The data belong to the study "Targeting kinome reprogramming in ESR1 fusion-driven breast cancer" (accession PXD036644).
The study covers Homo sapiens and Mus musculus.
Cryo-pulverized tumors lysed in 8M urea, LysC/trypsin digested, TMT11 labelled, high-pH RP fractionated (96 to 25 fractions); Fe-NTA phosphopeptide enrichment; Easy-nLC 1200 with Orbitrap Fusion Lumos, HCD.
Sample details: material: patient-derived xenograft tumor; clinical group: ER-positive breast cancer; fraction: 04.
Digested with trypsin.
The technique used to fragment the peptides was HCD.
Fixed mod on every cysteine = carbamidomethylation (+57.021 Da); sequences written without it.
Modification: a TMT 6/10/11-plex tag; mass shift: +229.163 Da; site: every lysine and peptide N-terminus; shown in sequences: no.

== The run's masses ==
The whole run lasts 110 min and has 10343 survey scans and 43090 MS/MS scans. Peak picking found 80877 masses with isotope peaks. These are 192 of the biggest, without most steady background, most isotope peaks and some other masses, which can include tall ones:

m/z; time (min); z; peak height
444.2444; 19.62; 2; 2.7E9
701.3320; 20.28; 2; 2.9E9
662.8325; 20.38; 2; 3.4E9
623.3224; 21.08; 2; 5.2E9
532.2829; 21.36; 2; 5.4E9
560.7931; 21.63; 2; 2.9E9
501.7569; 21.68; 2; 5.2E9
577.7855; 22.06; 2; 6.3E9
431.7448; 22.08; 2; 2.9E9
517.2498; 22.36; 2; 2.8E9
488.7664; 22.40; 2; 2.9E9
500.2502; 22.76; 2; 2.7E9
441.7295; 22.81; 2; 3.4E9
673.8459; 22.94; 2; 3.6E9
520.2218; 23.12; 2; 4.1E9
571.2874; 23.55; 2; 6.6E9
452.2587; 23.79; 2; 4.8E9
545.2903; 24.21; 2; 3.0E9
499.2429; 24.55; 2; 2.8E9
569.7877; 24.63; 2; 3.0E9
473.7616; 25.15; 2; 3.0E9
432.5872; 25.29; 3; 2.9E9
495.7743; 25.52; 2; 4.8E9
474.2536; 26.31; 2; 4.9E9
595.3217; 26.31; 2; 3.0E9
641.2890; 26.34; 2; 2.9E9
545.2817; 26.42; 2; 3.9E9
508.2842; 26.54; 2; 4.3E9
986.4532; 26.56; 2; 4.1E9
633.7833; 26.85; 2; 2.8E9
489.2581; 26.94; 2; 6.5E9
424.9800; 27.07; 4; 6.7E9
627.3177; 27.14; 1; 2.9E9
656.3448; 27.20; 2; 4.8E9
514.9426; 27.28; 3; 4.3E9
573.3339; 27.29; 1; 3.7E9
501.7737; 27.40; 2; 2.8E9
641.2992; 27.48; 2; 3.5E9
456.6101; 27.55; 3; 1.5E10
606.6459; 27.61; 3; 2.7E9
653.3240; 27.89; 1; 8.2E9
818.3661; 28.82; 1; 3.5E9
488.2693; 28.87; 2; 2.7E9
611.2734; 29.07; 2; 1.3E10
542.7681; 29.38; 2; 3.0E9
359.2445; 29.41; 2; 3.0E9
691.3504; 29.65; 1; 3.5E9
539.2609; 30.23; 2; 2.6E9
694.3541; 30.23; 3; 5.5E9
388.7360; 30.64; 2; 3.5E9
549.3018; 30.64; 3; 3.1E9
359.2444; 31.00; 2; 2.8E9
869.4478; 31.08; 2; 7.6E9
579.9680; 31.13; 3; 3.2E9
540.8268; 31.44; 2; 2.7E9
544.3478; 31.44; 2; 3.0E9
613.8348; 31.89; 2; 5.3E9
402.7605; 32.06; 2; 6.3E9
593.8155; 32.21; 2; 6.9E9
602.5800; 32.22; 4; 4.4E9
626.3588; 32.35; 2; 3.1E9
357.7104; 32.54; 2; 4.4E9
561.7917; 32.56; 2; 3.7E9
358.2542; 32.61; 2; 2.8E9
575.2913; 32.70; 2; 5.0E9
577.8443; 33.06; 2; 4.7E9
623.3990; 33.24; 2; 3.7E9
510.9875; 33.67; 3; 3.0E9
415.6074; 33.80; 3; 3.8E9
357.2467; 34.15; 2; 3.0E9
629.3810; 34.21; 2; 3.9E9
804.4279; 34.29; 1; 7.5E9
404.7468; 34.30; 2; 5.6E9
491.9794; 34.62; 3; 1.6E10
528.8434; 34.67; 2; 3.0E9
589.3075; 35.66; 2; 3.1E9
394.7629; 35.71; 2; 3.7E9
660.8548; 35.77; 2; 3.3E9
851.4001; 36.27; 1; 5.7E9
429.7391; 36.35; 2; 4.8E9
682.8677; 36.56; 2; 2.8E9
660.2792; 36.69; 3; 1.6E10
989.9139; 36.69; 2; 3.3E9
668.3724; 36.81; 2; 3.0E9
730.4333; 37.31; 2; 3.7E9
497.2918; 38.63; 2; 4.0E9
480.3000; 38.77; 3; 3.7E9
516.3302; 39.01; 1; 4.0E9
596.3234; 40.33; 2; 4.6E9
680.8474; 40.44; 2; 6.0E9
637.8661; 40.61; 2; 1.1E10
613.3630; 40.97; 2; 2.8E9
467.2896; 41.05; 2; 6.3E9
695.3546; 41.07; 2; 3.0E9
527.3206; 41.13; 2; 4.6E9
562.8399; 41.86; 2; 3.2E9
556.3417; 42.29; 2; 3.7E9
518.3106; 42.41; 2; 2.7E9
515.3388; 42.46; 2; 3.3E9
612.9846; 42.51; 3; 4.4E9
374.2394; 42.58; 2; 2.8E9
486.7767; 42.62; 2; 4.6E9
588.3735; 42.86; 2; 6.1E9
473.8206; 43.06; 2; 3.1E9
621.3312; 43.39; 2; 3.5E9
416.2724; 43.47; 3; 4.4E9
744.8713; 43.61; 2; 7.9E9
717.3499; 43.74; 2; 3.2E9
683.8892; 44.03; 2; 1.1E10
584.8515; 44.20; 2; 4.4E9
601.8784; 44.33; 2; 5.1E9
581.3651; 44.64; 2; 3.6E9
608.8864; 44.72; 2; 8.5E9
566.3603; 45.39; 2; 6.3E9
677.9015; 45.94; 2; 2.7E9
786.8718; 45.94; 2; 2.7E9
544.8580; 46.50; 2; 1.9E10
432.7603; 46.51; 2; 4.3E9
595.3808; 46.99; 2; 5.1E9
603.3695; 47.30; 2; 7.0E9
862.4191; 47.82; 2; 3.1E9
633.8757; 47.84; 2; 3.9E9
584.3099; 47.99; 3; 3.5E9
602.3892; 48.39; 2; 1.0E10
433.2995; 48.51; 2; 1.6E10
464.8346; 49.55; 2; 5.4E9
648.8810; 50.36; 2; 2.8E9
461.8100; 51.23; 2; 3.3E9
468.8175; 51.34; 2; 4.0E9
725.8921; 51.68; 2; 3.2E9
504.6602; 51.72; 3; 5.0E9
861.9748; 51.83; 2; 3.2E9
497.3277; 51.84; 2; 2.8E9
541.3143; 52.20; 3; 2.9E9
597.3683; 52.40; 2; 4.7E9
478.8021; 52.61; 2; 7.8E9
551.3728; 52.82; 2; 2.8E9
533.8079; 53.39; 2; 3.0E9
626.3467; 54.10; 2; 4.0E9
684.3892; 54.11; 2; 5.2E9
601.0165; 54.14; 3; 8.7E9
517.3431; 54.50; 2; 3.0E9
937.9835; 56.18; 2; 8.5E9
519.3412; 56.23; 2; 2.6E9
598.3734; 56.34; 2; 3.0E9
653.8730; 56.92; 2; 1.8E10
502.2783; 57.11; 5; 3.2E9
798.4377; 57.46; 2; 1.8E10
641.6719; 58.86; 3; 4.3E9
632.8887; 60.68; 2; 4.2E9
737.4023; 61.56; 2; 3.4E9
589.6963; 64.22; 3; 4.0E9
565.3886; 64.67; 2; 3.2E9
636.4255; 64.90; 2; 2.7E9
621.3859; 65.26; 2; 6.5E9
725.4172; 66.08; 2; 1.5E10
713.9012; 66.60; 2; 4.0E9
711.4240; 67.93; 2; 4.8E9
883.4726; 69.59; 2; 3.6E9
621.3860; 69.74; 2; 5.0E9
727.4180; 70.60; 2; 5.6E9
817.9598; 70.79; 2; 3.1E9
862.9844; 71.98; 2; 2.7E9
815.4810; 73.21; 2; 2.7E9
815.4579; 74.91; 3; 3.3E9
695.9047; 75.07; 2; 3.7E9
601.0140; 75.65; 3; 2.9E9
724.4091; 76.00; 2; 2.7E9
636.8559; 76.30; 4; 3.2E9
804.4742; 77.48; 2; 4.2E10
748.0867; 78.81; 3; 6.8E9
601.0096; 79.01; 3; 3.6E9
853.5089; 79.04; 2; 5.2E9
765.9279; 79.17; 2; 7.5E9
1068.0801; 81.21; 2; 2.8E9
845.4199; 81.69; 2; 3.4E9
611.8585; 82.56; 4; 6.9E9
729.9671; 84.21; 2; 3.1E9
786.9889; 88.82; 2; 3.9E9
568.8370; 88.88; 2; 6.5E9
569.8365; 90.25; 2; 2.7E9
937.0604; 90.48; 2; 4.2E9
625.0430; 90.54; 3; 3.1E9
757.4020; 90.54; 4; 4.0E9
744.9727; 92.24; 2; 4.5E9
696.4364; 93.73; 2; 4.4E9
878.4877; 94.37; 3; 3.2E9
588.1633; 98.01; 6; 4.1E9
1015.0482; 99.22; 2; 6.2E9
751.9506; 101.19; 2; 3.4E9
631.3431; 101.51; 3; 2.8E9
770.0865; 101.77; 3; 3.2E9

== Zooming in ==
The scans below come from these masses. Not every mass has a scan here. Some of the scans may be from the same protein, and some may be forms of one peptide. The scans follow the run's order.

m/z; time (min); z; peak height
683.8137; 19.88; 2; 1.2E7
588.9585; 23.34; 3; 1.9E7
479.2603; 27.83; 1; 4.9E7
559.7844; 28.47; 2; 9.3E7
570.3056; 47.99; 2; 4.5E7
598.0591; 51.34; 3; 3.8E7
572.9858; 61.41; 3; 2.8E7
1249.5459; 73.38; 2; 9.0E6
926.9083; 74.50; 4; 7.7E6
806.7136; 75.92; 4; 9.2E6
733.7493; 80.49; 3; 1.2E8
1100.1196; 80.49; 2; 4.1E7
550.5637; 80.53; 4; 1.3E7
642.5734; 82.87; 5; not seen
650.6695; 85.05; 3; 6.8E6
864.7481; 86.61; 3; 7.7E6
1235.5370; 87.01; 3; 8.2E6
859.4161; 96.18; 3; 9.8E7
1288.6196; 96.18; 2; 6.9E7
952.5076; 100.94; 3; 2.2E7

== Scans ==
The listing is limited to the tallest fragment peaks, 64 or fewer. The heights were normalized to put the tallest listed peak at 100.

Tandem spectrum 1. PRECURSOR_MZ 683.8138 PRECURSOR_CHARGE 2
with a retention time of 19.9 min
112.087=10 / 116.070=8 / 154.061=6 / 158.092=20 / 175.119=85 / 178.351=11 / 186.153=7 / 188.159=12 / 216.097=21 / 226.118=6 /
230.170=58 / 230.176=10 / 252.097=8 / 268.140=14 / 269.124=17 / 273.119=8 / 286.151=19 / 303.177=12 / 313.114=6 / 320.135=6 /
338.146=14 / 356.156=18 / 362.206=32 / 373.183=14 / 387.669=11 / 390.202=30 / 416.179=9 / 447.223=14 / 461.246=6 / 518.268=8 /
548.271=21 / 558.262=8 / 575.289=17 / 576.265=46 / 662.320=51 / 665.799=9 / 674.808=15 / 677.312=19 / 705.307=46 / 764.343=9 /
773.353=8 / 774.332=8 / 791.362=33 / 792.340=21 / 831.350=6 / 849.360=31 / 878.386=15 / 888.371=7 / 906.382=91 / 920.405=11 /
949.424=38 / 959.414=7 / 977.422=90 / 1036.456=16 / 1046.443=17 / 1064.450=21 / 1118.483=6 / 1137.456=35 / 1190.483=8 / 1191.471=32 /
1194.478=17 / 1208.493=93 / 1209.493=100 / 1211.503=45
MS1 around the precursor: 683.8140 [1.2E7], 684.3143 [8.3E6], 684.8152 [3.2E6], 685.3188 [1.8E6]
Peptide: CGEESGGASQR (confidence 99%)
Fragment ions:
112.087=10 [imm. R-NH3] / 116.070=8 [none] / 154.061=6 [none] / 158.092=20 [y1-NH3] / 175.119=85 [y1] / 178.351=11 [none] / 186.153=7 [none] / 188.159=12 [none] / 216.097=21 [internal SQ] / 226.118=6 [none] /
230.170=58 [intact tag] / 230.176=10 [none] / 252.097=8 [none] / 268.140=14 [none] / 269.124=17 [none] / 273.119=8 [internal SGGA] / 286.151=19 [y2-NH3] / 303.177=12 [y2] / 313.114=6 [none] / 320.135=6 [none] /
338.146=14 [none] / 356.156=18 [none] / 362.206=32 [a1] / 373.183=14 [y3-NH3] / 387.669=11 [y8-NH3++] / 390.202=30 [b1] / 416.179=9 [none] / 447.223=14 [b2] / 461.246=6 [y4] / 518.268=8 [y5] /
548.271=21 [a3] / 558.262=8 [none] / 575.289=17 [y6] / 576.265=46 [b3] / 662.320=51 [y7] / 665.799=9 [none] / 674.808=15 [parent-H2O++] / 677.312=19 [a4] / 705.307=46 [b4] / 764.343=9 [a5] /
773.353=8 [y8-H2O] / 774.332=8 [b5-H2O] / 791.362=33 [y8] / 792.340=21 [b5] / 831.350=6 [b6-H2O] / 849.360=31 [b6] / 878.386=15 [a7] / 888.371=7 [b7-H2O] / 906.382=91 [b7] / 920.405=11 [y9] /
949.424=38 [a8] / 959.414=7 [b8-H2O] / 977.422=90 [b8] / 1036.456=16 [a9] / 1046.443=17 [b9-H2O] / 1064.450=21 [b9] / 1118.483=6 [none] / 1137.456=35 [none] / 1190.483=8 [none] / 1191.471=32 [none] /
1194.478=17 [none] / 1208.493=93 [none] / 1209.493=100 [none] / 1211.503=45 [none]

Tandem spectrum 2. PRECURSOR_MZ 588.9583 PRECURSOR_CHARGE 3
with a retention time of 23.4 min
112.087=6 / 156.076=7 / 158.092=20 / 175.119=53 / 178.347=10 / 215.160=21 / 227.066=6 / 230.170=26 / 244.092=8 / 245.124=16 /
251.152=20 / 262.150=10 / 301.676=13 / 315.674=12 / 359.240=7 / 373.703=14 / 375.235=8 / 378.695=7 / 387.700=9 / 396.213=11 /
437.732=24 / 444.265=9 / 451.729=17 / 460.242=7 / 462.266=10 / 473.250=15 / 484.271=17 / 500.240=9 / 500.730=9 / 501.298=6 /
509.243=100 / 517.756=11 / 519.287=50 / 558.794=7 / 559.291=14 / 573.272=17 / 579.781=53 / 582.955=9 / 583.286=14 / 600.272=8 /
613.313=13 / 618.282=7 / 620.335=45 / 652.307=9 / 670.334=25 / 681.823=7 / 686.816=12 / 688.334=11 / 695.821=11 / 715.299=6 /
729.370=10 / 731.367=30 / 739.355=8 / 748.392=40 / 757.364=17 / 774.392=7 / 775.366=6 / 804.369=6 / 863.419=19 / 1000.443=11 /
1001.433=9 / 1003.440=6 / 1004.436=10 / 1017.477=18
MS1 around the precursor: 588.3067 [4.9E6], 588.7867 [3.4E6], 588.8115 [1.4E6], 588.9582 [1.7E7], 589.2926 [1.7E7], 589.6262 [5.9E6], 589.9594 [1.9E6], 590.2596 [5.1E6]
Peptide: RDEGSQDQTGSLSR (confidence 99%)
Fragment ions:
112.087=6 [imm. R-NH3] / 156.076=7 [none] / 158.092=20 [y1-NH3] / 175.119=53 [y1] / 178.347=10 [none] / 215.160=21 [none] / 227.066=6 [none] / 230.170=26 [intact tag] / 244.092=8 [internal QD] / 245.124=16 [y2-NH3] /
251.152=20 [b2++] / 262.150=10 [y2] / 301.676=13 [none] / 315.674=12 [b3++] / 359.240=7 [none] / 373.703=14 [none] / 375.235=8 [y3] / 378.695=7 [b5-H2O++] / 387.700=9 [b5++] / 396.213=11 [none] /
437.732=24 [none] / 444.265=9 [none] / 451.729=17 [b6++] / 460.242=7 [none] / 462.266=10 [y4] / 473.250=15 [none] / 484.271=17 [b2-NH3] / 500.240=9 [b7-H2O++] / 500.730=9 [b7-NH3++] / 501.298=6 [b2] /
509.243=100 [b7++] / 517.756=11 [none] / 519.287=50 [y5] / 558.794=7 [none] / 559.291=14 [none] / 573.272=17 [b8++] / 579.781=53 [none] / 582.955=9 [parent-H2O+++] / 583.286=14 [parent-NH3+++] / 600.272=8 [none] /
613.313=13 [b3-NH3] / 618.282=7 [none] / 620.335=45 [y6] / 652.307=9 [b10++] / 670.334=25 [b4-NH3] / 681.823=7 [none] / 686.816=12 [b11-H2O++] / 688.334=11 [none] / 695.821=11 [b11++] / 715.299=6 [none] /
729.370=10 [none] / 731.367=30 [y7-NH3] / 739.355=8 [none] / 748.392=40 [y7] / 757.364=17 [b5-NH3] / 774.392=7 [b5] / 775.366=6 [none] / 804.369=6 [none] / 863.419=19 [y8] / 1000.443=11 [b7-NH3] /
1001.433=9 [none] / 1003.440=6 [none] / 1004.436=10 [none] / 1017.477=18 [b7]

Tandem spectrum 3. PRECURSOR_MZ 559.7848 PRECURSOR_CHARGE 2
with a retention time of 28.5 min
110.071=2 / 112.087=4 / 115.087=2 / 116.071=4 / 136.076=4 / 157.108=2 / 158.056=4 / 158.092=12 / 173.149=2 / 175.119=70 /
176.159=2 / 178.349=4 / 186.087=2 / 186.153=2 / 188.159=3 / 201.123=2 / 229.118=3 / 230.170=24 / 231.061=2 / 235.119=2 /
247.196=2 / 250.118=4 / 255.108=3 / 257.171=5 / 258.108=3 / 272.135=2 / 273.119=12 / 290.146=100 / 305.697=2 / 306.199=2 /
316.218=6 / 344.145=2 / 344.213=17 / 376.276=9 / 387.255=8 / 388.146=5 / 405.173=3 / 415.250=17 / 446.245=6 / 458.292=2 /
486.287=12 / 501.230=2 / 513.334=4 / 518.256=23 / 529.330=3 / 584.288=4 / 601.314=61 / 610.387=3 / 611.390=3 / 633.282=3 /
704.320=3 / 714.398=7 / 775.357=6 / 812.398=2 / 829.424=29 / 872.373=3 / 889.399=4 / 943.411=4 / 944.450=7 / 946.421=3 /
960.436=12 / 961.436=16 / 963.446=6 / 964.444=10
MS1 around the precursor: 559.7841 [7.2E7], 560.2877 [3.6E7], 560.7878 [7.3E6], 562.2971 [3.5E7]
Peptide: NAADLDDR (confidence 99%)
Fragment ions:
110.071=2 [none] / 112.087=4 [imm. R-NH3] / 115.087=2 [none] / 116.071=4 [none] / 136.076=4 [none] / 157.108=2 [y1-H2O] / 158.056=4 [none] / 158.092=12 [y1-NH3] / 173.149=2 [none] / 175.119=70 [y1] /
176.159=2 [none] / 178.349=4 [none] / 186.087=2 [none] / 186.153=2 [none] / 188.159=3 [none] / 201.123=2 [internal DL-CO] / 229.118=3 [internal DL] / 230.170=24 [intact tag] / 231.061=2 [internal DD] / 235.119=2 [none] /
247.196=2 [none] / 250.118=4 [none] / 255.108=3 [none] / 257.171=5 [none] / 258.108=3 [internal AAD] / 272.135=2 [y2-H2O] / 273.119=12 [y2-NH3] / 290.146=100 [y2] / 305.697=2 [none] / 306.199=2 [none] /
316.218=6 [a1] / 344.145=2 [internal DLD] / 344.213=17 [b1] / 376.276=9 [none] / 387.255=8 [a2] / 388.146=5 [y3-NH3] / 405.173=3 [y3] / 415.250=17 [b2] / 446.245=6 [none] / 458.292=2 [a3] /
486.287=12 [b3] / 501.230=2 [y4-NH3] / 513.334=4 [none] / 518.256=23 [y4] / 529.330=3 [none] / 584.288=4 [b4-NH3] / 601.314=61 [b4] / 610.387=3 [none] / 611.390=3 [none] / 633.282=3 [y5] /
704.320=3 [y6] / 714.398=7 [b5] / 775.357=6 [y7] / 812.398=2 [b6-NH3] / 829.424=29 [b6] / 872.373=3 [none] / 889.399=4 [none] / 943.411=4 [none] / 944.450=7 [b7] / 946.421=3 [none] /
960.436=12 [none] / 961.436=16 [none] / 963.446=6 [none] / 964.444=10 [none]

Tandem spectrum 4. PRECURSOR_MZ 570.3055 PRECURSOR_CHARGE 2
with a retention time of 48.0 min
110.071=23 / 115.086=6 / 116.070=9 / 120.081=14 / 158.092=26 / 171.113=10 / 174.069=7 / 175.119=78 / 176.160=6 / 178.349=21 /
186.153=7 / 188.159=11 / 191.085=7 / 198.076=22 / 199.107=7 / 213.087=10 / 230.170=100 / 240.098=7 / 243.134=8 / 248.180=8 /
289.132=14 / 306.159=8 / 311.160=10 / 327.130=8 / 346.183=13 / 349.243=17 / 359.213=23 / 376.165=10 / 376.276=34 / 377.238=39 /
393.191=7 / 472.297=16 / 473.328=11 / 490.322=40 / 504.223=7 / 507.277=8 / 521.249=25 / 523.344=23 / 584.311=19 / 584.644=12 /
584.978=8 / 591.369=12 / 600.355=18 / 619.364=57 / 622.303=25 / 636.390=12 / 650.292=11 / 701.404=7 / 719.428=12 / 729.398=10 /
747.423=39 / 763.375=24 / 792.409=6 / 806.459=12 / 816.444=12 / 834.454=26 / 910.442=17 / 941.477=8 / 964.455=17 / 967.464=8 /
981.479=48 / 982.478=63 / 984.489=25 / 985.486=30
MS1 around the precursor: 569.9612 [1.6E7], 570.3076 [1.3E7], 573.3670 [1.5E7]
Peptide: FLEQSMR (confidence 99%)
Fragment ions:
110.071=23 [none] / 115.086=6 [none] / 116.070=9 [none] / 120.081=14 [imm. F] / 158.092=26 [y1-NH3] / 171.113=10 [none] / 174.069=7 [none] / 175.119=78 [y1] / 176.160=6 [none] / 178.349=21 [none] /
186.153=7 [none] / 188.159=11 [none] / 191.085=7 [none] / 198.076=22 [none] / 199.107=7 [none] / 213.087=10 [none] / 230.170=100 [intact tag] / 240.098=7 [none] / 243.134=8 [none] / 248.180=8 [none] /
289.132=14 [y2-NH3] / 306.159=8 [y2] / 311.160=10 [none] / 327.130=8 [none] / 346.183=13 [none] / 349.243=17 [a1] / 359.213=23 [none] / 376.165=10 [y3-NH3] / 376.276=34 [none] / 377.238=39 [b1] /
393.191=7 [y3] / 472.297=16 [none] / 473.328=11 [none] / 490.322=40 [b2] / 504.223=7 [y4-NH3] / 507.277=8 [none] / 521.249=25 [y4] / 523.344=23 [none] / 584.311=19 [none] / 584.644=12 [none] /
584.978=8 [none] / 591.369=12 [a3] / 600.355=18 [none] / 619.364=57 [b3] / 622.303=25 [none] / 636.390=12 [none] / 650.292=11 [y5] / 701.404=7 [none] / 719.428=12 [a4] / 729.398=10 [none] /
747.423=39 [b4] / 763.375=24 [y6] / 792.409=6 [none] / 806.459=12 [a5] / 816.444=12 [b5-H2O] / 834.454=26 [b5] / 910.442=17 [none] / 941.477=8 [none] / 964.455=17 [none] / 967.464=8 [none] /
981.479=48 [none] / 982.478=63 [none] / 984.489=25 [none] / 985.486=30 [none]

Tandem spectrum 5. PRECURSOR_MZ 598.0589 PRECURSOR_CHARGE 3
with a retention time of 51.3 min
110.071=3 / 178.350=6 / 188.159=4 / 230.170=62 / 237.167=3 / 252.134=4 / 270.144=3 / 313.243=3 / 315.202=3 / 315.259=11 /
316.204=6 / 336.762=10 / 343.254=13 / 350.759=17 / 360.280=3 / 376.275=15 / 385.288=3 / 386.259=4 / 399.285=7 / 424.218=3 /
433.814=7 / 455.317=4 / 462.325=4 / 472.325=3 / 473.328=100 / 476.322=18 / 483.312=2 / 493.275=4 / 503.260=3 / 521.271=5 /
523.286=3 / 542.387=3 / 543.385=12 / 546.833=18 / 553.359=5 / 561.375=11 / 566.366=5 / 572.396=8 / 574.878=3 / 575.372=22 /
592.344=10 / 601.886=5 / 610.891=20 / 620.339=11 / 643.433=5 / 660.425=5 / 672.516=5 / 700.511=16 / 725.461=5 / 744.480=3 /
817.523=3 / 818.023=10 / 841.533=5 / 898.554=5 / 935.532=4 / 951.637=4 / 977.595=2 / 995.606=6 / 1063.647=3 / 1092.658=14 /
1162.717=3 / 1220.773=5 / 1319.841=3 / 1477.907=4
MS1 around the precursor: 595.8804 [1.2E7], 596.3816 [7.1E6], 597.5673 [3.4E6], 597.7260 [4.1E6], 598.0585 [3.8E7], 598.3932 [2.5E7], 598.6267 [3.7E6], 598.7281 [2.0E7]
Peptide: IKPPGPTAVPK (confidence 99%)
Fragment ions:
110.071=3 [none] / 178.350=6 [none] / 188.159=4 [none] / 230.170=62 [intact tag] / 237.167=3 [y2++] / 252.134=4 [internal PPG] / 270.144=3 [internal PTA] / 313.243=3 [none] / 315.202=3 [none] / 315.259=11 [a1] /
316.204=6 [none] / 336.762=10 [none] / 343.254=13 [b1] / 350.759=17 [b2++] / 360.280=3 [none] / 376.275=15 [y1] / 385.288=3 [none] / 386.259=4 [none] / 399.285=7 [b3++] / 424.218=3 [internal PGPTA] /
433.814=7 [none] / 455.317=4 [y2-H2O] / 462.325=4 [none] / 472.325=3 [none] / 473.328=100 [y2] / 476.322=18 [b5++] / 483.312=2 [none] / 493.275=4 [none] / 503.260=3 [none] / 521.271=5 [internal PPGPTA] /
523.286=3 [internal PGPTAV] / 542.387=3 [none] / 543.385=12 [none] / 546.833=18 [y9++] / 553.359=5 [none] / 561.375=11 [none] / 566.366=5 [b7-H2O++] / 572.396=8 [y3] / 574.878=3 [none] / 575.372=22 [b7++] /
592.344=10 [none] / 601.886=5 [b8-H2O++] / 610.891=20 [b8++] / 620.339=11 [none] / 643.433=5 [y4] / 660.425=5 [b9++] / 672.516=5 [a2] / 700.511=16 [b2] / 725.461=5 [y10++] / 744.480=3 [y5] /
817.523=3 [none] / 818.023=10 [none] / 841.533=5 [y6] / 898.554=5 [y7] / 935.532=4 [none] / 951.637=4 [b5] / 977.595=2 [y8-H2O] / 995.606=6 [y8] / 1063.647=3 [none] / 1092.658=14 [y9] /
1162.717=3 [none] / 1220.773=5 [b8] / 1319.841=3 [b9] / 1477.907=4 [none]

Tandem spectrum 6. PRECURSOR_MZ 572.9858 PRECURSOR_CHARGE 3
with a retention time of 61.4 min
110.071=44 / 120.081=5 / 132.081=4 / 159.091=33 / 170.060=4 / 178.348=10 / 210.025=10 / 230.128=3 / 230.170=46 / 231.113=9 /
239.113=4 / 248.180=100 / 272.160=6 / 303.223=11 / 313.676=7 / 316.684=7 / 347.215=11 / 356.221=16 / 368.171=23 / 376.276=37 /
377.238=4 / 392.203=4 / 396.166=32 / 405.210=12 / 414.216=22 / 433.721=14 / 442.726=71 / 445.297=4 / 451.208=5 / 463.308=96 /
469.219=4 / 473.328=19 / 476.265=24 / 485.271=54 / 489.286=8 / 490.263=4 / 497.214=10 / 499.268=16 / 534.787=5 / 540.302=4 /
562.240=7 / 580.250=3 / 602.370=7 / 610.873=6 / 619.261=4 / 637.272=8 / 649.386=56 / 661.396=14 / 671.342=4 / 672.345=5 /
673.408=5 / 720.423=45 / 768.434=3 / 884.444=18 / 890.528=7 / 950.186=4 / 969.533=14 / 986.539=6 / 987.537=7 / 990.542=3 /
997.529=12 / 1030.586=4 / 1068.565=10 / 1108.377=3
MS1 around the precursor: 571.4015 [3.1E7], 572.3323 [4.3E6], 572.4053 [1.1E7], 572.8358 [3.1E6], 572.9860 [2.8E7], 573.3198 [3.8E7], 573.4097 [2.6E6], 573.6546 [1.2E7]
Peptide: EFHTT(-h2o)GLAWSK (confidence 40%) / EFHT(-h2o)TGLAWSK (confidence 40%) / E(-h2o)FHTTGLAWSK (confidence 10%)
The site of the modification is ambiguous.
Fragment ions (first sequence):
110.071=44 [imm. H] / 120.081=5 [imm. F] / 132.081=4 [none] / 159.091=33 [imm. W] / 170.060=4 [none] / 178.348=10 [none] / 210.025=10 [none] / 230.128=3 [none] / 230.170=46 [intact tag] / 231.113=9 [none] /
239.113=4 [internal HT] / 248.180=100 [none] / 272.160=6 [none] / 303.223=11 [none] / 313.676=7 [none] / 316.684=7 [y3-NH3++] / 347.215=11 [none] / 356.221=16 [none] / 368.171=23 [none] / 376.276=37 [y1] /
377.238=4 [none] / 392.203=4 [none] / 396.166=32 [none] / 405.210=12 [b5-H2O++] / 414.216=22 [b5++] / 433.721=14 [b6-H2O++] / 442.726=71 [b6++] / 445.297=4 [y2-H2O] / 451.208=5 [none] / 463.308=96 [y2] /
469.219=4 [internal FHTT(-h2o)] / 473.328=19 [none] / 476.265=24 [none] / 485.271=54 [none] / 489.286=8 [none] / 490.263=4 [b7-H2O++] / 497.214=10 [none] / 499.268=16 [b7++] / 534.787=5 [b8++] / 540.302=4 [none] /
562.240=7 [none] / 580.250=3 [none] / 602.370=7 [none] / 610.873=6 [none] / 619.261=4 [none] / 637.272=8 [none] / 649.386=56 [y3] / 661.396=14 [none] / 671.342=4 [b10++] / 672.345=5 [none] /
673.408=5 [none] / 720.423=45 [y4] / 768.434=3 [none] / 884.444=18 [b6] / 890.528=7 [y6] / 950.186=4 [none] / 969.533=14 [a7] / 986.539=6 [none] / 987.537=7 [none] / 990.542=3 [none] /
997.529=12 [b7] / 1030.586=4 [none] / 1068.565=10 [b8] / 1108.377=3 [none]

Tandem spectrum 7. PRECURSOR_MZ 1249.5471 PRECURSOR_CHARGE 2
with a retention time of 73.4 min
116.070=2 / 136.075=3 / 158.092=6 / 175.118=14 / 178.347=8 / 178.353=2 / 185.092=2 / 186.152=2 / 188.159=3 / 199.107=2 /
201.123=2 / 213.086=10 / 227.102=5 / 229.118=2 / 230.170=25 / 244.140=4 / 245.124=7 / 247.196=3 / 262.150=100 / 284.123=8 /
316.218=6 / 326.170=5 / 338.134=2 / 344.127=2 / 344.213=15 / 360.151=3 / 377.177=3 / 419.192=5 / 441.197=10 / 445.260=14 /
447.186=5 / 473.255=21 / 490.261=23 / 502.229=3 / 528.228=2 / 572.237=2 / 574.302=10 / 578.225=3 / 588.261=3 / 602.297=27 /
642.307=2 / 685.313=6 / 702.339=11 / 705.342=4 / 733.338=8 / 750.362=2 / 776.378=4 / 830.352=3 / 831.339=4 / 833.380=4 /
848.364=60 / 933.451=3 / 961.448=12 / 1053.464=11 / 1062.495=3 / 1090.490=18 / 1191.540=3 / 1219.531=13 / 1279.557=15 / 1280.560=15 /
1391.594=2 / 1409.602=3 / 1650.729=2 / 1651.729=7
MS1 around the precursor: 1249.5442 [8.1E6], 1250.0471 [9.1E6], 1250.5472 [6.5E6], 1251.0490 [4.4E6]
Peptide: NEEMDLEEPEGYMPDLDSR (confidence 99%)
Fragment ions:
116.070=2 [none] / 136.075=3 [imm. Y] / 158.092=6 [y1-NH3] / 175.118=14 [y1] / 178.347=8 [none] / 178.353=2 [none] / 185.092=2 [internal PD-CO] / 186.152=2 [none] / 188.159=3 [none] / 199.107=2 [internal EP-CO] /
201.123=2 [internal DL-CO] / 213.086=10 [internal PD] / 227.102=5 [internal EP] / 229.118=2 [internal DL] / 230.170=25 [intact tag] / 244.140=4 [y2-H2O] / 245.124=7 [y2-NH3] / 247.196=3 [none] / 262.150=100 [y2] / 284.123=8 [internal PEG] /
316.218=6 [a1] / 326.170=5 [internal PDL] / 338.134=2 [none] / 344.127=2 [internal MPD] / 344.213=15 [b1] / 360.151=3 [y3-NH3] / 377.177=3 [y3] / 419.192=5 [none] / 441.197=10 [internal PDLD] / 445.260=14 [a2] /
447.186=5 [internal PEGY] / 473.255=21 [b2] / 490.261=23 [y4] / 502.229=3 [none] / 528.228=2 [internal PDLDS] / 572.237=2 [none] / 574.302=10 [a3] / 578.225=3 [internal PEGYM] / 588.261=3 [y5-NH3] / 602.297=27 [b3] /
642.307=2 [none] / 685.313=6 [y6-NH3] / 702.339=11 [y6] / 705.342=4 [a4] / 733.338=8 [b4] / 750.362=2 [none] / 776.378=4 [none] / 830.352=3 [b5-H2O] / 831.339=4 [b5-NH3] / 833.380=4 [y7] /
848.364=60 [b5] / 933.451=3 [a6] / 961.448=12 [b6] / 1053.464=11 [y9] / 1062.495=3 [a7] / 1090.490=18 [b7] / 1191.540=3 [a8] / 1219.531=13 [b8] / 1279.557=15 [y11] / 1280.560=15 [y11 M+1] /
1391.594=2 [none] / 1409.602=3 [none] / 1650.729=2 [y14] / 1651.729=7 [none]

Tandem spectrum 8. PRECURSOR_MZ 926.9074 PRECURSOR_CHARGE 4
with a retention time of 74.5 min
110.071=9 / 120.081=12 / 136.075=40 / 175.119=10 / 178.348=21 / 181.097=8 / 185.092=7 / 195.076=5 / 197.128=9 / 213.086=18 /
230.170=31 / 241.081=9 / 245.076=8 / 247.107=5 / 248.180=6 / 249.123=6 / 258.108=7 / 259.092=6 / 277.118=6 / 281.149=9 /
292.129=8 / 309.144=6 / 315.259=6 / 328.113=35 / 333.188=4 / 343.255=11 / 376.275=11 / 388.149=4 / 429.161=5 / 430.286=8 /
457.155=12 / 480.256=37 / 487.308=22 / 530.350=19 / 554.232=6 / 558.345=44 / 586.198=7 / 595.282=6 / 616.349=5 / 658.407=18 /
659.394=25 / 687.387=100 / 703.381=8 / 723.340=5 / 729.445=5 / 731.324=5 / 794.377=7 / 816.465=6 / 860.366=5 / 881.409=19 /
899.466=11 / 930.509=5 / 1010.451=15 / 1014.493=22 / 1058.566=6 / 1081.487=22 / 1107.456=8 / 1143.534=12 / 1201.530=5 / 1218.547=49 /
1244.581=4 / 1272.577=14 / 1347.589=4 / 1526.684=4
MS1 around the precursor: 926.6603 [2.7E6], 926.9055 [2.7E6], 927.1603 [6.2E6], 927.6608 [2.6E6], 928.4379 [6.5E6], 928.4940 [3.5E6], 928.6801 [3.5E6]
Peptide: LSGAEPDDEEYQEFEEM(ox)LEHAESAQDFASR (confidence 99%)
Fragment ions:
110.071=9 [imm. H] / 120.081=12 [imm. F] / 136.075=40 [imm. Y] / 175.119=10 [y1] / 178.348=21 [none] / 181.097=8 [none] / 185.092=7 [internal PD-CO] / 195.076=5 [none] / 197.128=9 [none] / 213.086=18 [internal PD] /
230.170=31 [intact tag] / 241.081=9 [internal EE-H2O] / 245.076=8 [internal DE] / 247.107=5 [none] / 248.180=6 [none] / 249.123=6 [internal EF-CO] / 258.108=7 [internal QE] / 259.092=6 [internal EE] / 277.118=6 [internal EF] / 281.149=9 [none] /
292.129=8 [internal YQ] / 309.144=6 [none] / 315.259=6 [a1] / 328.113=35 [internal PDD] / 333.188=4 [y3] / 343.255=11 [b1] / 376.275=11 [none] / 388.149=4 [none] / 429.161=5 [none] / 430.286=8 [b2] /
457.155=12 [internal EPDD] / 480.256=37 [y4] / 487.308=22 [b3] / 530.350=19 [a4] / 554.232=6 [none] / 558.345=44 [b4] / 586.198=7 [internal PDDEE] / 595.282=6 [y5] / 616.349=5 [none] / 658.407=18 [none] /
659.394=25 [a5] / 687.387=100 [b5] / 703.381=8 [none] / 723.340=5 [y6] / 729.445=5 [none] / 731.324=5 [none] / 794.377=7 [y7] / 816.465=6 [none] / 860.366=5 [y15-NH3++] / 881.409=19 [y8] /
899.466=11 [b7] / 930.509=5 [none] / 1010.451=15 [y9] / 1014.493=22 [b8] / 1058.566=6 [none] / 1081.487=22 [y10] / 1107.456=8 [none] / 1143.534=12 [b9] / 1201.530=5 [y11-NH3] / 1218.547=49 [y11] /
1244.581=4 [a10] / 1272.577=14 [b10] / 1347.589=4 [y12] / 1526.684=4 [none]

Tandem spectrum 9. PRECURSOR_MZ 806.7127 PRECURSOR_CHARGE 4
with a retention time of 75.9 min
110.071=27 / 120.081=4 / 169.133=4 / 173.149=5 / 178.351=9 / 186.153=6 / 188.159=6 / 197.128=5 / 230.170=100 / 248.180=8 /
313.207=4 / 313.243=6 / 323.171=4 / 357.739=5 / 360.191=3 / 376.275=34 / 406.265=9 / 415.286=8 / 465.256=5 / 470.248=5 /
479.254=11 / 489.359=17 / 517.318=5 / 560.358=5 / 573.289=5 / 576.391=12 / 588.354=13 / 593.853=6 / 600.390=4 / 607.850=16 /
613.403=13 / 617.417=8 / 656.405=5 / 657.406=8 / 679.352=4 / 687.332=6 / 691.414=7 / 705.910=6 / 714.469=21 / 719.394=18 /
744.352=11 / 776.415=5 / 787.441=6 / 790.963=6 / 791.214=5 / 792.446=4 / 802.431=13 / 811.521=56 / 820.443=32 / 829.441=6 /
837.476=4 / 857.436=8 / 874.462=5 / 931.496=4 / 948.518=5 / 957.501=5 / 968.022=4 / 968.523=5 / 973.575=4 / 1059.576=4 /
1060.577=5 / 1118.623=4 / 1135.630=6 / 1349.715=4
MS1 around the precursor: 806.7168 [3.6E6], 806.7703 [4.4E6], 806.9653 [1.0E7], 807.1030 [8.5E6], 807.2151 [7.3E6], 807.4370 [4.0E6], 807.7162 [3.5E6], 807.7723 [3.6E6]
Peptide: M(ox)MENGIKPVYVFDGKPPQLK (confidence 55%) / MM(ox)ENGIKPVYVFDGKPPQLK (confidence 35%)
The site of the modification is ambiguous.
Fragment ions (first sequence):
110.071=27 [none] / 120.081=4 [imm. F] / 169.133=4 [none] / 173.149=5 [none] / 178.351=9 [none] / 186.153=6 [none] / 188.159=6 [none] / 197.128=5 [none] / 230.170=100 [intact tag] / 248.180=8 [none] /
313.207=4 [none] / 313.243=6 [none] / 323.171=4 [internal PPQ] / 357.739=5 [y4++] / 360.191=3 [internal PVY] / 376.275=34 [y1] / 406.265=9 [y5++] / 415.286=8 [none] / 465.256=5 [none] / 470.248=5 [none] /
479.254=11 [none] / 489.359=17 [y2] / 517.318=5 [none] / 560.358=5 [none] / 573.289=5 [b3-CH4SO] / 576.391=12 [none] / 588.354=13 [none] / 593.853=6 [none] / 600.390=4 [y3-NH3] / 607.850=16 [none] /
613.403=13 [y7++] / 617.417=8 [y3] / 656.405=5 [none] / 657.406=8 [none] / 679.352=4 [none] / 687.332=6 [b4-CH4SO] / 691.414=7 [none] / 705.910=6 [none] / 714.469=21 [y4] / 719.394=18 [none] /
744.352=11 [b5-CH4SO] / 776.415=5 [none] / 787.441=6 [none] / 790.963=6 [none] / 791.214=5 [none] / 792.446=4 [none] / 802.431=13 [none] / 811.521=56 [y5] / 820.443=32 [none] / 829.441=6 [none] /
837.476=4 [none] / 857.436=8 [b6-CH4SO] / 874.462=5 [none] / 931.496=4 [none] / 948.518=5 [none] / 957.501=5 [none] / 968.022=4 [none] / 968.523=5 [none] / 973.575=4 [y13++] / 1059.576=4 [none] /
1060.577=5 [none] / 1118.623=4 [none] / 1135.630=6 [none] / 1349.715=4 [none]

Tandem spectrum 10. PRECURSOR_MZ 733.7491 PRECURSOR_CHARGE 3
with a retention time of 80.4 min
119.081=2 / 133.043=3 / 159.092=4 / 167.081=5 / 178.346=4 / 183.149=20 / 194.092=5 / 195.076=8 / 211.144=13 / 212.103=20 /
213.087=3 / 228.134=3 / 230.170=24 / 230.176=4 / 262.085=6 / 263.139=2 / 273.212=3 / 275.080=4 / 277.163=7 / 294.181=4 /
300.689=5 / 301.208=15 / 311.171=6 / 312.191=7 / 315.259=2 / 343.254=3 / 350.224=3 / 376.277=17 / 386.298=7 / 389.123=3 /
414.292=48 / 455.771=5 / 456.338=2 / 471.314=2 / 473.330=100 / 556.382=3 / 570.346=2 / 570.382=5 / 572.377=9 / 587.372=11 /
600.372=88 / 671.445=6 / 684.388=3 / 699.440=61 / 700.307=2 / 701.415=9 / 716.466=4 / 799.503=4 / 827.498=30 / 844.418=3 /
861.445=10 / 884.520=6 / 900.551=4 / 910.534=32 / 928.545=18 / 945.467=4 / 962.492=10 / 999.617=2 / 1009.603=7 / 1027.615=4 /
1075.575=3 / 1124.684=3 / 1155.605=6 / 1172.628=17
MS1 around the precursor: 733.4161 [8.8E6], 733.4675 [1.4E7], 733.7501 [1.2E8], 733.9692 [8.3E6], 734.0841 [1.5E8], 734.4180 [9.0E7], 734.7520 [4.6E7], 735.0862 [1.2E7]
Peptide: AIWVQTVPLTCNNPK (confidence 99%)
Fragment ions:
119.081=2 [none] / 133.043=3 [imm. C(cam)] / 159.092=4 [imm. W] / 167.081=5 [none] / 178.346=4 [none] / 183.149=20 [internal PL-CO] / 194.092=5 [none] / 195.076=8 [none] / 211.144=13 [internal PL] / 212.103=20 [internal NP] /
213.087=3 [none] / 228.134=3 [internal VQ] / 230.170=24 [intact tag] / 230.176=4 [none] / 262.085=6 [internal TC] / 263.139=2 [none] / 273.212=3 [a1] / 275.080=4 [internal CN] / 277.163=7 [none] / 294.181=4 [internal PLT-H2O] /
300.689=5 [none] / 301.208=15 [b1] / 311.171=6 [none] / 312.191=7 [internal PLT] / 315.259=2 [none] / 343.254=3 [none] / 350.224=3 [none] / 376.277=17 [y1] / 386.298=7 [a2] / 389.123=3 [internal CNN] /
414.292=48 [b2] / 455.771=5 [none] / 456.338=2 [none] / 471.314=2 [none] / 473.330=100 [y2] / 556.382=3 [none] / 570.346=2 [y3-NH3] / 570.382=5 [none] / 572.377=9 [a3] / 587.372=11 [y3] /
600.372=88 [b3] / 671.445=6 [a4] / 684.388=3 [y4-NH3] / 699.440=61 [b4] / 700.307=2 [internal PLTCNN] / 701.415=9 [y4] / 716.466=4 [none] / 799.503=4 [a5] / 827.498=30 [b5] / 844.418=3 [y5-NH3] /
861.445=10 [y5] / 884.520=6 [none] / 900.551=4 [a6] / 910.534=32 [b6-H2O] / 928.545=18 [b6] / 945.467=4 [y6-NH3] / 962.492=10 [y6] / 999.617=2 [a7] / 1009.603=7 [b7-H2O] / 1027.615=4 [b7] /
1075.575=3 [y7] / 1124.684=3 [none] / 1155.605=6 [y8-NH3] / 1172.628=17 [y8]

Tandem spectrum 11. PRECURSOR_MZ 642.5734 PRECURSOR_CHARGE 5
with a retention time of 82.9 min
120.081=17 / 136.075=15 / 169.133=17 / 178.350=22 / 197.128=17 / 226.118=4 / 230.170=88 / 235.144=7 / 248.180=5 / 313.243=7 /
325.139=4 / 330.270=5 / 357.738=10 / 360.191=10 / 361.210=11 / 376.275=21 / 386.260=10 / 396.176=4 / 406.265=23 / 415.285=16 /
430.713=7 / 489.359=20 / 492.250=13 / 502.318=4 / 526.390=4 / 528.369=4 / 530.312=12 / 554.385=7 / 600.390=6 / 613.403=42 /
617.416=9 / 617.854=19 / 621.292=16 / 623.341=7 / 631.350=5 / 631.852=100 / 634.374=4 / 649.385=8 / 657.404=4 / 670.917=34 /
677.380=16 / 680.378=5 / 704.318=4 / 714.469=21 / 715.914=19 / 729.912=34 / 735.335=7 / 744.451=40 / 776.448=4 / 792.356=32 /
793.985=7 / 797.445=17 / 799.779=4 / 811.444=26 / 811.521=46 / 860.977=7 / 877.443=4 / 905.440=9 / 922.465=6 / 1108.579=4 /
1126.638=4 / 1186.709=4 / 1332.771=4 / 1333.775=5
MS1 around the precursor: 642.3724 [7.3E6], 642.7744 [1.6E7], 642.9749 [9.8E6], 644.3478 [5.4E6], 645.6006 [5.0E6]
Peptide: MMENGIKPVYVFDGKPPQLK via the M+1 peak (confidence 99%)
Fragment ions:
120.081=17 [imm. F] / 136.075=15 [imm. Y] / 169.133=17 [internal PV-CO] / 178.350=22 [none] / 197.128=17 [internal PV] / 226.118=4 [internal PQ] / 230.170=88 [intact tag] / 235.144=7 [none] / 248.180=5 [none] / 313.243=7 [none] /
325.139=4 [none] / 330.270=5 [none] / 357.738=10 [y4++] / 360.191=10 [internal PVY] / 361.210=11 [b1] / 376.275=21 [y1] / 386.260=10 [none] / 396.176=4 [none] / 406.265=23 [y5++] / 415.285=16 [internal GK] /
430.713=7 [none] / 489.359=20 [y2] / 492.250=13 [b2] / 502.318=4 [none] / 526.390=4 [none] / 528.369=4 [internal GIK] / 530.312=12 [internal DGK] / 554.385=7 [internal KPV] / 600.390=6 [y3-NH3] / 613.403=42 [y7++] /
617.416=9 [y3] / 617.854=19 [none] / 621.292=16 [b3] / 623.341=7 [b7-NH3++] / 631.350=5 [none] / 631.852=100 [b7++] / 634.374=4 [none] / 649.385=8 [y13+++] / 657.404=4 [none] / 670.917=34 [y8++] /
677.380=16 [internal FDGK] / 680.378=5 [b8++] / 704.318=4 [none] / 714.469=21 [y4] / 715.914=19 [none] / 729.912=34 [b9++] / 735.335=7 [b4] / 744.451=40 [y9++] / 776.448=4 [none] / 792.356=32 [b5] /
793.985=7 [y10++] / 797.445=17 [none] / 799.779=4 [b15+++] / 811.444=26 [b10++] / 811.521=46 [y5] / 860.977=7 [b11++] / 877.443=4 [a6] / 905.440=9 [b6] / 922.465=6 [none] / 1108.579=4 [none] /
1126.638=4 [none] / 1186.709=4 [none] / 1332.771=4 [none] / 1333.775=5 [none]

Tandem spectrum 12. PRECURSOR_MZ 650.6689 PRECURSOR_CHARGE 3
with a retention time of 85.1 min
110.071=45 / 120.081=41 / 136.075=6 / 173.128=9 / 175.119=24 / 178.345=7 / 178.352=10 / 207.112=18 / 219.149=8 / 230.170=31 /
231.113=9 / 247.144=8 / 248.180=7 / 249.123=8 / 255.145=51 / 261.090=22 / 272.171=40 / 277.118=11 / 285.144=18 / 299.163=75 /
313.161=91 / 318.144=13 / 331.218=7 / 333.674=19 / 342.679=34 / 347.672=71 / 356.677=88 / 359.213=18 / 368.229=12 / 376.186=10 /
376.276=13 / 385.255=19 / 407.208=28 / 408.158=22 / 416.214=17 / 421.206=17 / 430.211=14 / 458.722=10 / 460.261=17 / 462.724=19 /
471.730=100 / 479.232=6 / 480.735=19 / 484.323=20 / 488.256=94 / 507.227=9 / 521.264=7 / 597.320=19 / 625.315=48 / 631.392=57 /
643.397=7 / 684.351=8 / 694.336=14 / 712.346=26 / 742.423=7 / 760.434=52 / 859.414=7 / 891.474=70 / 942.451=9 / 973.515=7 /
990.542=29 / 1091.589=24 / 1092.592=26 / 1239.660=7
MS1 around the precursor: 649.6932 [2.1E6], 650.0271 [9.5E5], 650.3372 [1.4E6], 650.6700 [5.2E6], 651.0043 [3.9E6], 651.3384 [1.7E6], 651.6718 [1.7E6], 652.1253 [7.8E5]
Peptide: EEHSFTVMEFVLPR (confidence 99%)
Fragment ions:
110.071=45 [imm. H] / 120.081=41 [imm. F] / 136.075=6 [none] / 173.128=9 [none] / 175.119=24 [y1] / 178.345=7 [none] / 178.352=10 [none] / 207.112=18 [none] / 219.149=8 [internal FV-CO] / 230.170=31 [intact tag] /
231.113=9 [internal FT-H2O] / 247.144=8 [internal FV] / 248.180=7 [none] / 249.123=8 [internal FT] / 255.145=51 [y2-NH3] / 261.090=22 [internal ME] / 272.171=40 [y2] / 277.118=11 [internal EF] / 285.144=18 [none] / 299.163=75 [none] /
313.161=91 [b3++] / 318.144=13 [none] / 331.218=7 [a1] / 333.674=19 [none] / 342.679=34 [none] / 347.672=71 [b4-H2O++] / 356.677=88 [b4++] / 359.213=18 [b1] / 368.229=12 [y3-NH3] / 376.186=10 [internal EFV] /
376.276=13 [none] / 385.255=19 [y3] / 407.208=28 [none] / 408.158=22 [internal MEF] / 416.214=17 [none] / 421.206=17 [b5-H2O++] / 430.211=14 [b5++] / 458.722=10 [none] / 460.261=17 [a2] / 462.724=19 [none] /
471.730=100 [b6-H2O++] / 479.232=6 [internal FTVM] / 480.735=19 [b6++] / 484.323=20 [y4] / 488.256=94 [b2] / 507.227=9 [internal VMEF] / 521.264=7 [b7-H2O++] / 597.320=19 [a3] / 625.315=48 [b3] / 631.392=57 [y5] /
643.397=7 [none] / 684.351=8 [a4] / 694.336=14 [b4-H2O] / 712.346=26 [b4] / 742.423=7 [y6-H2O] / 760.434=52 [y6] / 859.414=7 [b5] / 891.474=70 [y7] / 942.451=9 [b6-H2O] / 973.515=7 [y8-NH3] /
990.542=29 [y8] / 1091.589=24 [y9] / 1092.592=26 [y9 M+1] / 1239.660=7 [none]

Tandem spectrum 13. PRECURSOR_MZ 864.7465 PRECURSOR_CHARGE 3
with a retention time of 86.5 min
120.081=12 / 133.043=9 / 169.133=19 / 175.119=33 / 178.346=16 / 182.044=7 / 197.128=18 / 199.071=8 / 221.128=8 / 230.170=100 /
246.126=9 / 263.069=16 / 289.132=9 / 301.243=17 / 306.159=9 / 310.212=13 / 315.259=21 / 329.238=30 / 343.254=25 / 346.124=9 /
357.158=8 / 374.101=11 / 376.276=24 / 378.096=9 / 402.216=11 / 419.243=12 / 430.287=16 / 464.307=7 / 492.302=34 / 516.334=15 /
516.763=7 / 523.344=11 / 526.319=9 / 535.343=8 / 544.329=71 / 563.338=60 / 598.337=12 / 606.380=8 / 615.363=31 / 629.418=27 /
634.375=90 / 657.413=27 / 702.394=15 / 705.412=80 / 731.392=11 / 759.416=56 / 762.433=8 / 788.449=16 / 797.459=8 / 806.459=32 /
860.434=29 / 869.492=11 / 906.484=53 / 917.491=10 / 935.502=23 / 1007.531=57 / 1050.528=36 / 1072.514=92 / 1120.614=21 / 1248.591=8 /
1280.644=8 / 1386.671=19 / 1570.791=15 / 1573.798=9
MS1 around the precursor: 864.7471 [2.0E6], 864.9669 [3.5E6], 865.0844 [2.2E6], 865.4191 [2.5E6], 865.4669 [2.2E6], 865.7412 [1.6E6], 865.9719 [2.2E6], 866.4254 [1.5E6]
Peptide: VYAAATEDM(ox)DCLTFGSPVLMR (confidence 99%)
Fragment ions:
120.081=12 [imm. F] / 133.043=9 [imm. C(cam)] / 169.133=19 [internal PV-CO] / 175.119=33 [y1] / 178.346=16 [none] / 182.044=7 [none] / 197.128=18 [internal PV] / 199.071=8 [none] / 221.128=8 [none] / 230.170=100 [intact tag] /
246.126=9 [none] / 263.069=16 [internal DM(ox)] / 289.132=9 [y2-NH3] / 301.243=17 [a1] / 306.159=9 [y2] / 310.212=13 [internal PVL] / 315.259=21 [none] / 329.238=30 [b1] / 343.254=25 [none] / 346.124=9 [internal TED] /
357.158=8 [none] / 374.101=11 [none] / 376.276=24 [none] / 378.096=9 [internal DM(ox)D] / 402.216=11 [y3-NH3] / 419.243=12 [y3] / 430.287=16 [none] / 464.307=7 [a2] / 492.302=34 [b2] / 516.334=15 [none] /
516.763=7 [none] / 523.344=11 [none] / 526.319=9 [none] / 535.343=8 [a3] / 544.329=71 [none] / 563.338=60 [b3] / 598.337=12 [y5-NH3] / 606.380=8 [a4] / 615.363=31 [y5] / 629.418=27 [none] /
634.375=90 [b4] / 657.413=27 [none] / 702.394=15 [y6] / 705.412=80 [b5] / 731.392=11 [none] / 759.416=56 [y7] / 762.433=8 [none] / 788.449=16 [b6-H2O] / 797.459=8 [none] / 806.459=32 [b6] /
860.434=29 [none] / 869.492=11 [none] / 906.484=53 [y8] / 917.491=10 [b7-H2O] / 935.502=23 [b7] / 1007.531=57 [y9] / 1050.528=36 [b8] / 1072.514=92 [none] / 1120.614=21 [y10] / 1248.591=8 [b10-CH4SO] /
1280.644=8 [y11] / 1386.671=19 [none] / 1570.791=15 [none] / 1573.798=9 [none]

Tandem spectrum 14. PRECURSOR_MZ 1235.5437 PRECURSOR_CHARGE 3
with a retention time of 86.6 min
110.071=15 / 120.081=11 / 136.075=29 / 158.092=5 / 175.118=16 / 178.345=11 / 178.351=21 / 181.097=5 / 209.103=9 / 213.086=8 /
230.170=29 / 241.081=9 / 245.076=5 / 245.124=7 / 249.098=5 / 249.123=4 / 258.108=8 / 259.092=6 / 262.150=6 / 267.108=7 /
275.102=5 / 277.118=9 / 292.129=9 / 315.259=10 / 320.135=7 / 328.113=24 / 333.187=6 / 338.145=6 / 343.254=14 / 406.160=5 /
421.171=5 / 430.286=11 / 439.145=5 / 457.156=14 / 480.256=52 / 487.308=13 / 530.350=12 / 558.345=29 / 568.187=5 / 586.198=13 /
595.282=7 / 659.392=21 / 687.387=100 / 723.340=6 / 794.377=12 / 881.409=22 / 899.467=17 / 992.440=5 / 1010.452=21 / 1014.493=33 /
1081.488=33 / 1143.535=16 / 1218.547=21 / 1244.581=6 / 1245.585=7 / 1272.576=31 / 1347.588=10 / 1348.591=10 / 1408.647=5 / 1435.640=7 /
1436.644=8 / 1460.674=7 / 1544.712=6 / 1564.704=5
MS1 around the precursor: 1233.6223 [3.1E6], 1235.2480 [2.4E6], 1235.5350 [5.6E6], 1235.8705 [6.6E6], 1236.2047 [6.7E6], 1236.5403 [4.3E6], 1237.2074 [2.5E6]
Same neutral mass as scan 8, at another charge, but 12 min later. Recurring here: scan 8's y5, y6, y7, y8, y9, y10, y11 and y12.
Peptide: LSGAEPDDEEYQEFEEM(ox)LEHAESAQDFASR (confidence 90%)
Fragment ions:
110.071=15 [imm. H] / 120.081=11 [imm. F] / 136.075=29 [imm. Y] / 158.092=5 [y1-NH3] / 175.118=16 [y1] / 178.345=11 [none] / 178.351=21 [none] / 181.097=5 [none] / 209.103=9 [internal HA] / 213.086=8 [internal PD] /
230.170=29 [intact tag] / 241.081=9 [internal EE-H2O] / 245.076=5 [internal DE] / 245.124=7 [y2-NH3] / 249.098=5 [internal EH-H2O] / 249.123=4 [internal EF-CO] / 258.108=8 [internal QE] / 259.092=6 [internal EE] / 262.150=6 [y2] / 267.108=7 [internal EH] /
275.102=5 [none] / 277.118=9 [internal EF] / 292.129=9 [internal YQ] / 315.259=10 [a1] / 320.135=7 [internal EHA-H2O] / 328.113=24 [internal PDD] / 333.187=6 [y3] / 338.145=6 [internal EHA] / 343.254=14 [b1] / 406.160=5 [internal EFE] /
421.171=5 [internal EYQ] / 430.286=11 [b2] / 439.145=5 [none] / 457.156=14 [internal EPDD] / 480.256=52 [y4] / 487.308=13 [b3] / 530.350=12 [a4] / 558.345=29 [b4] / 568.187=5 [none] / 586.198=13 [internal PDDEE] /
595.282=7 [y5] / 659.392=21 [a5] / 687.387=100 [b5] / 723.340=6 [y6] / 794.377=12 [y7] / 881.409=22 [y8] / 899.467=17 [b7] / 992.440=5 [y9-H2O] / 1010.452=21 [y9] / 1014.493=33 [b8] /
1081.488=33 [y10] / 1143.535=16 [b9] / 1218.547=21 [y11] / 1244.581=6 [a10] / 1245.585=7 [a10 M+1] / 1272.576=31 [b10] / 1347.588=10 [y12] / 1348.591=10 [y12 M+1] / 1408.647=5 [none] / 1435.640=7 [b11] /
1436.644=8 [b11 M+1] / 1460.674=7 [y13] / 1544.712=6 [none] / 1564.704=5 [none]

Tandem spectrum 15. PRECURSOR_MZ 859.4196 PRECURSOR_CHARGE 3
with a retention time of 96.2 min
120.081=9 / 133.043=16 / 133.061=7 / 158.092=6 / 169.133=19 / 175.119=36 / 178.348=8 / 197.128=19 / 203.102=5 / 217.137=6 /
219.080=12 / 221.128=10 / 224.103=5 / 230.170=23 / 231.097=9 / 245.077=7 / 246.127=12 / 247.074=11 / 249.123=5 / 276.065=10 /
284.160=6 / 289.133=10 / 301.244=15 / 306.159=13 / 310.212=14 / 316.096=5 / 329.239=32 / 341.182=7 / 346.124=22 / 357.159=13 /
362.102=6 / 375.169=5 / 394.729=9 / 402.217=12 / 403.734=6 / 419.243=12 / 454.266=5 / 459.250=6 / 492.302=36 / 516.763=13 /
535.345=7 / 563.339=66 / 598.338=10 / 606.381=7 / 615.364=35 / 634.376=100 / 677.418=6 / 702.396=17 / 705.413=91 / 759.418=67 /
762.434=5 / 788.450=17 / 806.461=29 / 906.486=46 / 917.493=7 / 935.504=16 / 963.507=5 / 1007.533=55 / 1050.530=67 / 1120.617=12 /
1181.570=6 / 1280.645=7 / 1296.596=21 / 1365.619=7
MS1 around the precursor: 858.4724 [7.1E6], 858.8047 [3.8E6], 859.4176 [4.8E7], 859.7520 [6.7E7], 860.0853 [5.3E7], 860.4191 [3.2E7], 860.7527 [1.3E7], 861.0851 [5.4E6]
Relative to scan 13, the neutral mass is about 15.98 Da lighter. Shared peaks include scan 13's y3, y5, y6, y7, y8, y9, y10 and y11.
Peptide: VYAAATEDMDCLTFGSPVLMR (confidence 99%)
Fragment ions:
120.081=9 [imm. F] / 133.043=16 [imm. C(cam)] / 133.061=7 [none] / 158.092=6 [y1-NH3] / 169.133=19 [internal PV-CO] / 175.119=36 [y1] / 178.348=8 [none] / 197.128=19 [internal PV] / 203.102=5 [internal TE-CO] / 217.137=6 [none] /
219.080=12 [internal DM-CO] / 221.128=10 [internal TF-CO] / 224.103=5 [none] / 230.170=23 [intact tag] / 231.097=9 [internal TE] / 245.077=7 [internal ED] / 246.127=12 [none] / 247.074=11 [internal DM] / 249.123=5 [internal TF] / 276.065=10 [internal DC] /
284.160=6 [internal SPV] / 289.133=10 [y2-NH3] / 301.244=15 [a1] / 306.159=13 [y2] / 310.212=14 [internal PVL] / 316.096=5 [none] / 329.239=32 [b1] / 341.182=7 [internal GSPV] / 346.124=22 [internal TED] / 357.159=13 [internal CLT-H2O] /
362.102=6 [internal DMD] / 375.169=5 [internal CLT] / 394.729=9 [none] / 402.217=12 [y3-NH3] / 403.734=6 [none] / 419.243=12 [y3] / 454.266=5 [none] / 459.250=6 [none] / 492.302=36 [b2] / 516.763=13 [none] /
535.345=7 [a3] / 563.339=66 [b3] / 598.338=10 [y5-NH3] / 606.381=7 [a4] / 615.364=35 [y5] / 634.376=100 [b4] / 677.418=6 [a5] / 702.396=17 [y6] / 705.413=91 [b5] / 759.418=67 [y7] /
762.434=5 [none] / 788.450=17 [b6-H2O] / 806.461=29 [b6] / 906.486=46 [y8] / 917.493=7 [b7-H2O] / 935.504=16 [b7] / 963.507=5 [none] / 1007.533=55 [y9] / 1050.530=67 [b8] / 1120.617=12 [y10] /
1181.570=6 [b9] / 1280.645=7 [y11] / 1296.596=21 [b10] / 1365.619=7 [none]

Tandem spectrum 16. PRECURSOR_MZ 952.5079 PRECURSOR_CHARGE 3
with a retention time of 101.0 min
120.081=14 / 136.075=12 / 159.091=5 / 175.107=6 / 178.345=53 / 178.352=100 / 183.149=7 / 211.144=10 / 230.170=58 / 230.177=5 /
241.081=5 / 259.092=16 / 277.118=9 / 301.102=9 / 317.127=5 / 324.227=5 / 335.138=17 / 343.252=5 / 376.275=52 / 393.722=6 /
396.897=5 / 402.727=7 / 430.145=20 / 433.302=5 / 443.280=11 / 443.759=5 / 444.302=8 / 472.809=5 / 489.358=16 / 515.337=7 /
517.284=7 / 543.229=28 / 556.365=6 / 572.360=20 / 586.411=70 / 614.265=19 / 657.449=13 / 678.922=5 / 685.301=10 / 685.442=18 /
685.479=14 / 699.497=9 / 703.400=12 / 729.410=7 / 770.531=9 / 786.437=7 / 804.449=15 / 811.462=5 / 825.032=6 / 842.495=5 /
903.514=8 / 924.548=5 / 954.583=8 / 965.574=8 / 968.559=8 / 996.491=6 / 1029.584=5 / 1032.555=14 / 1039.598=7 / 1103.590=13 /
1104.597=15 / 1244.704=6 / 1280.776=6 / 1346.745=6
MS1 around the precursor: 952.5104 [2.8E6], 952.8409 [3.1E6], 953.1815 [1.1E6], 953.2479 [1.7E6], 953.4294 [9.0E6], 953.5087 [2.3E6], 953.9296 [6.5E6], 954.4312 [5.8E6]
Peptide: VNLM(ox)TVEALEEGDYFEAIPLK (confidence 99%)
Fragment ions:
120.081=14 [imm. F] / 136.075=12 [imm. Y] / 159.091=5 [none] / 175.107=6 [none] / 178.345=53 [none] / 178.352=100 [none] / 183.149=7 [none] / 211.144=10 [none] / 230.170=58 [intact tag] / 230.177=5 [none] /
241.081=5 [none] / 259.092=16 [none] / 277.118=9 [none] / 301.102=9 [none] / 317.127=5 [none] / 324.227=5 [internal IPL] / 335.138=17 [none] / 343.252=5 [none] / 376.275=52 [y1] / 393.722=6 [none] /
396.897=5 [none] / 402.727=7 [none] / 430.145=20 [none] / 433.302=5 [none] / 443.280=11 [b2] / 443.759=5 [none] / 444.302=8 [none] / 472.809=5 [none] / 489.358=16 [y2] / 515.337=7 [none] /
517.284=7 [none] / 543.229=28 [none] / 556.365=6 [b3] / 572.360=20 [none] / 586.411=70 [y3] / 614.265=19 [none] / 657.449=13 [none] / 678.922=5 [none] / 685.301=10 [none] / 685.442=18 [none] /
685.479=14 [none] / 699.497=9 [y4] / 703.400=12 [b4] / 729.410=7 [none] / 770.531=9 [y5] / 786.437=7 [b5-H2O] / 804.449=15 [b5] / 811.462=5 [none] / 825.032=6 [none] / 842.495=5 [none] /
903.514=8 [b6] / 924.548=5 [none] / 954.583=8 [none] / 965.574=8 [none] / 968.559=8 [b7-CH4SO] / 996.491=6 [none] / 1029.584=5 [none] / 1032.555=14 [b7] / 1039.598=7 [b8-CH4SO] / 1103.590=13 [b8] /
1104.597=15 [b8 M+1] / 1244.704=6 [none] / 1280.776=6 [none] / 1346.745=6 [none]

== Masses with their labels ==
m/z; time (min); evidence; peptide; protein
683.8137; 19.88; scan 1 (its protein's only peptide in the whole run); CGEESGGASQR; Phldb1 (rests on one peptide)
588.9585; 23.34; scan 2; RDEGSQDQTGSLSR; ARHGEF17
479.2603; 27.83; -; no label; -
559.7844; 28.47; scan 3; NAADLDDR; CLMN
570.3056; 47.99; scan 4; FLEQSMR; ARHGEF17
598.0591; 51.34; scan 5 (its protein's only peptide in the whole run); IKPPGPTAVPK; SCML2 (rests on one peptide)
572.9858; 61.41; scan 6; EFHTT(-h2o)GLAWSK (site uncertain); Cap1
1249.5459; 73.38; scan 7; NEEMDLEEPEGYMPDLDSR; CLMN
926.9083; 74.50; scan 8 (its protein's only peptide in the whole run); LSGAEPDDEEYQEFEEM(ox)LEHAESAQDFASR; VMP1 (rests on one peptide)
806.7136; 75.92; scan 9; M(ox)MENGIKPVYVFDGKPPQLK (site uncertain); FEN1
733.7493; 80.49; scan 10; AIWVQTVPLTCNNPK; Mug1
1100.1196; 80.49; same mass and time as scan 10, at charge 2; AIWVQTVPLTCNNPK; Mug1
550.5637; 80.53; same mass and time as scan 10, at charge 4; AIWVQTVPLTCNNPK; Mug1
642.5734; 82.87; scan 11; MMENGIKPVYVFDGKPPQLK via the M+1 peak; FEN1
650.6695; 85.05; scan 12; EEHSFTVMEFVLPR; Mug1 (or a close relative)
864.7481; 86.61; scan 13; VYAAATEDM(ox)DCLTFGSPVLMR; FEN1
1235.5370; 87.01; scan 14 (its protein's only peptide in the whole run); LSGAEPDDEEYQEFEEM(ox)LEHAESAQDFASR; VMP1 (rests on one peptide)
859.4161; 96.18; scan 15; VYAAATEDMDCLTFGSPVLMR; FEN1
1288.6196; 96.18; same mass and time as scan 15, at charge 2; VYAAATEDMDCLTFGSPVLMR; FEN1
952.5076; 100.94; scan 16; VNLM(ox)TVEALEEGDYFEAIPLK; CLMN

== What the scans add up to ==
- Scans 2 and 4: 2 peptides of Rho guanine nucleotide exchange factor 17 (ARHGEF17, Q96PE2, Homo sapiens). These scans cover residues 936-949 and 1188-1194 of its 2063 residues.
- Scans 3, 7 and 16: 3 peptides of Calmin (CLMN, Q96JQ2, Homo sapiens). These scans cover residues 542-562, 752-770 and 933-940 of its 1002 residues.
- Scans 9, 11, 13 and 15: 2 peptides of Flap endonuclease 1 (FEN1, P39748, Homo sapiens). These scans cover residues 74-93 and 172-192 of its 380 residues.
- Scans 10 and 12: 2 peptides of Murinoglobulin-1 (Mug1, P28665, Mus musculus). These scans cover residues 215-228 and 1344-1358 of its 1476 residues. 1 of the peptides could also come from a close relative.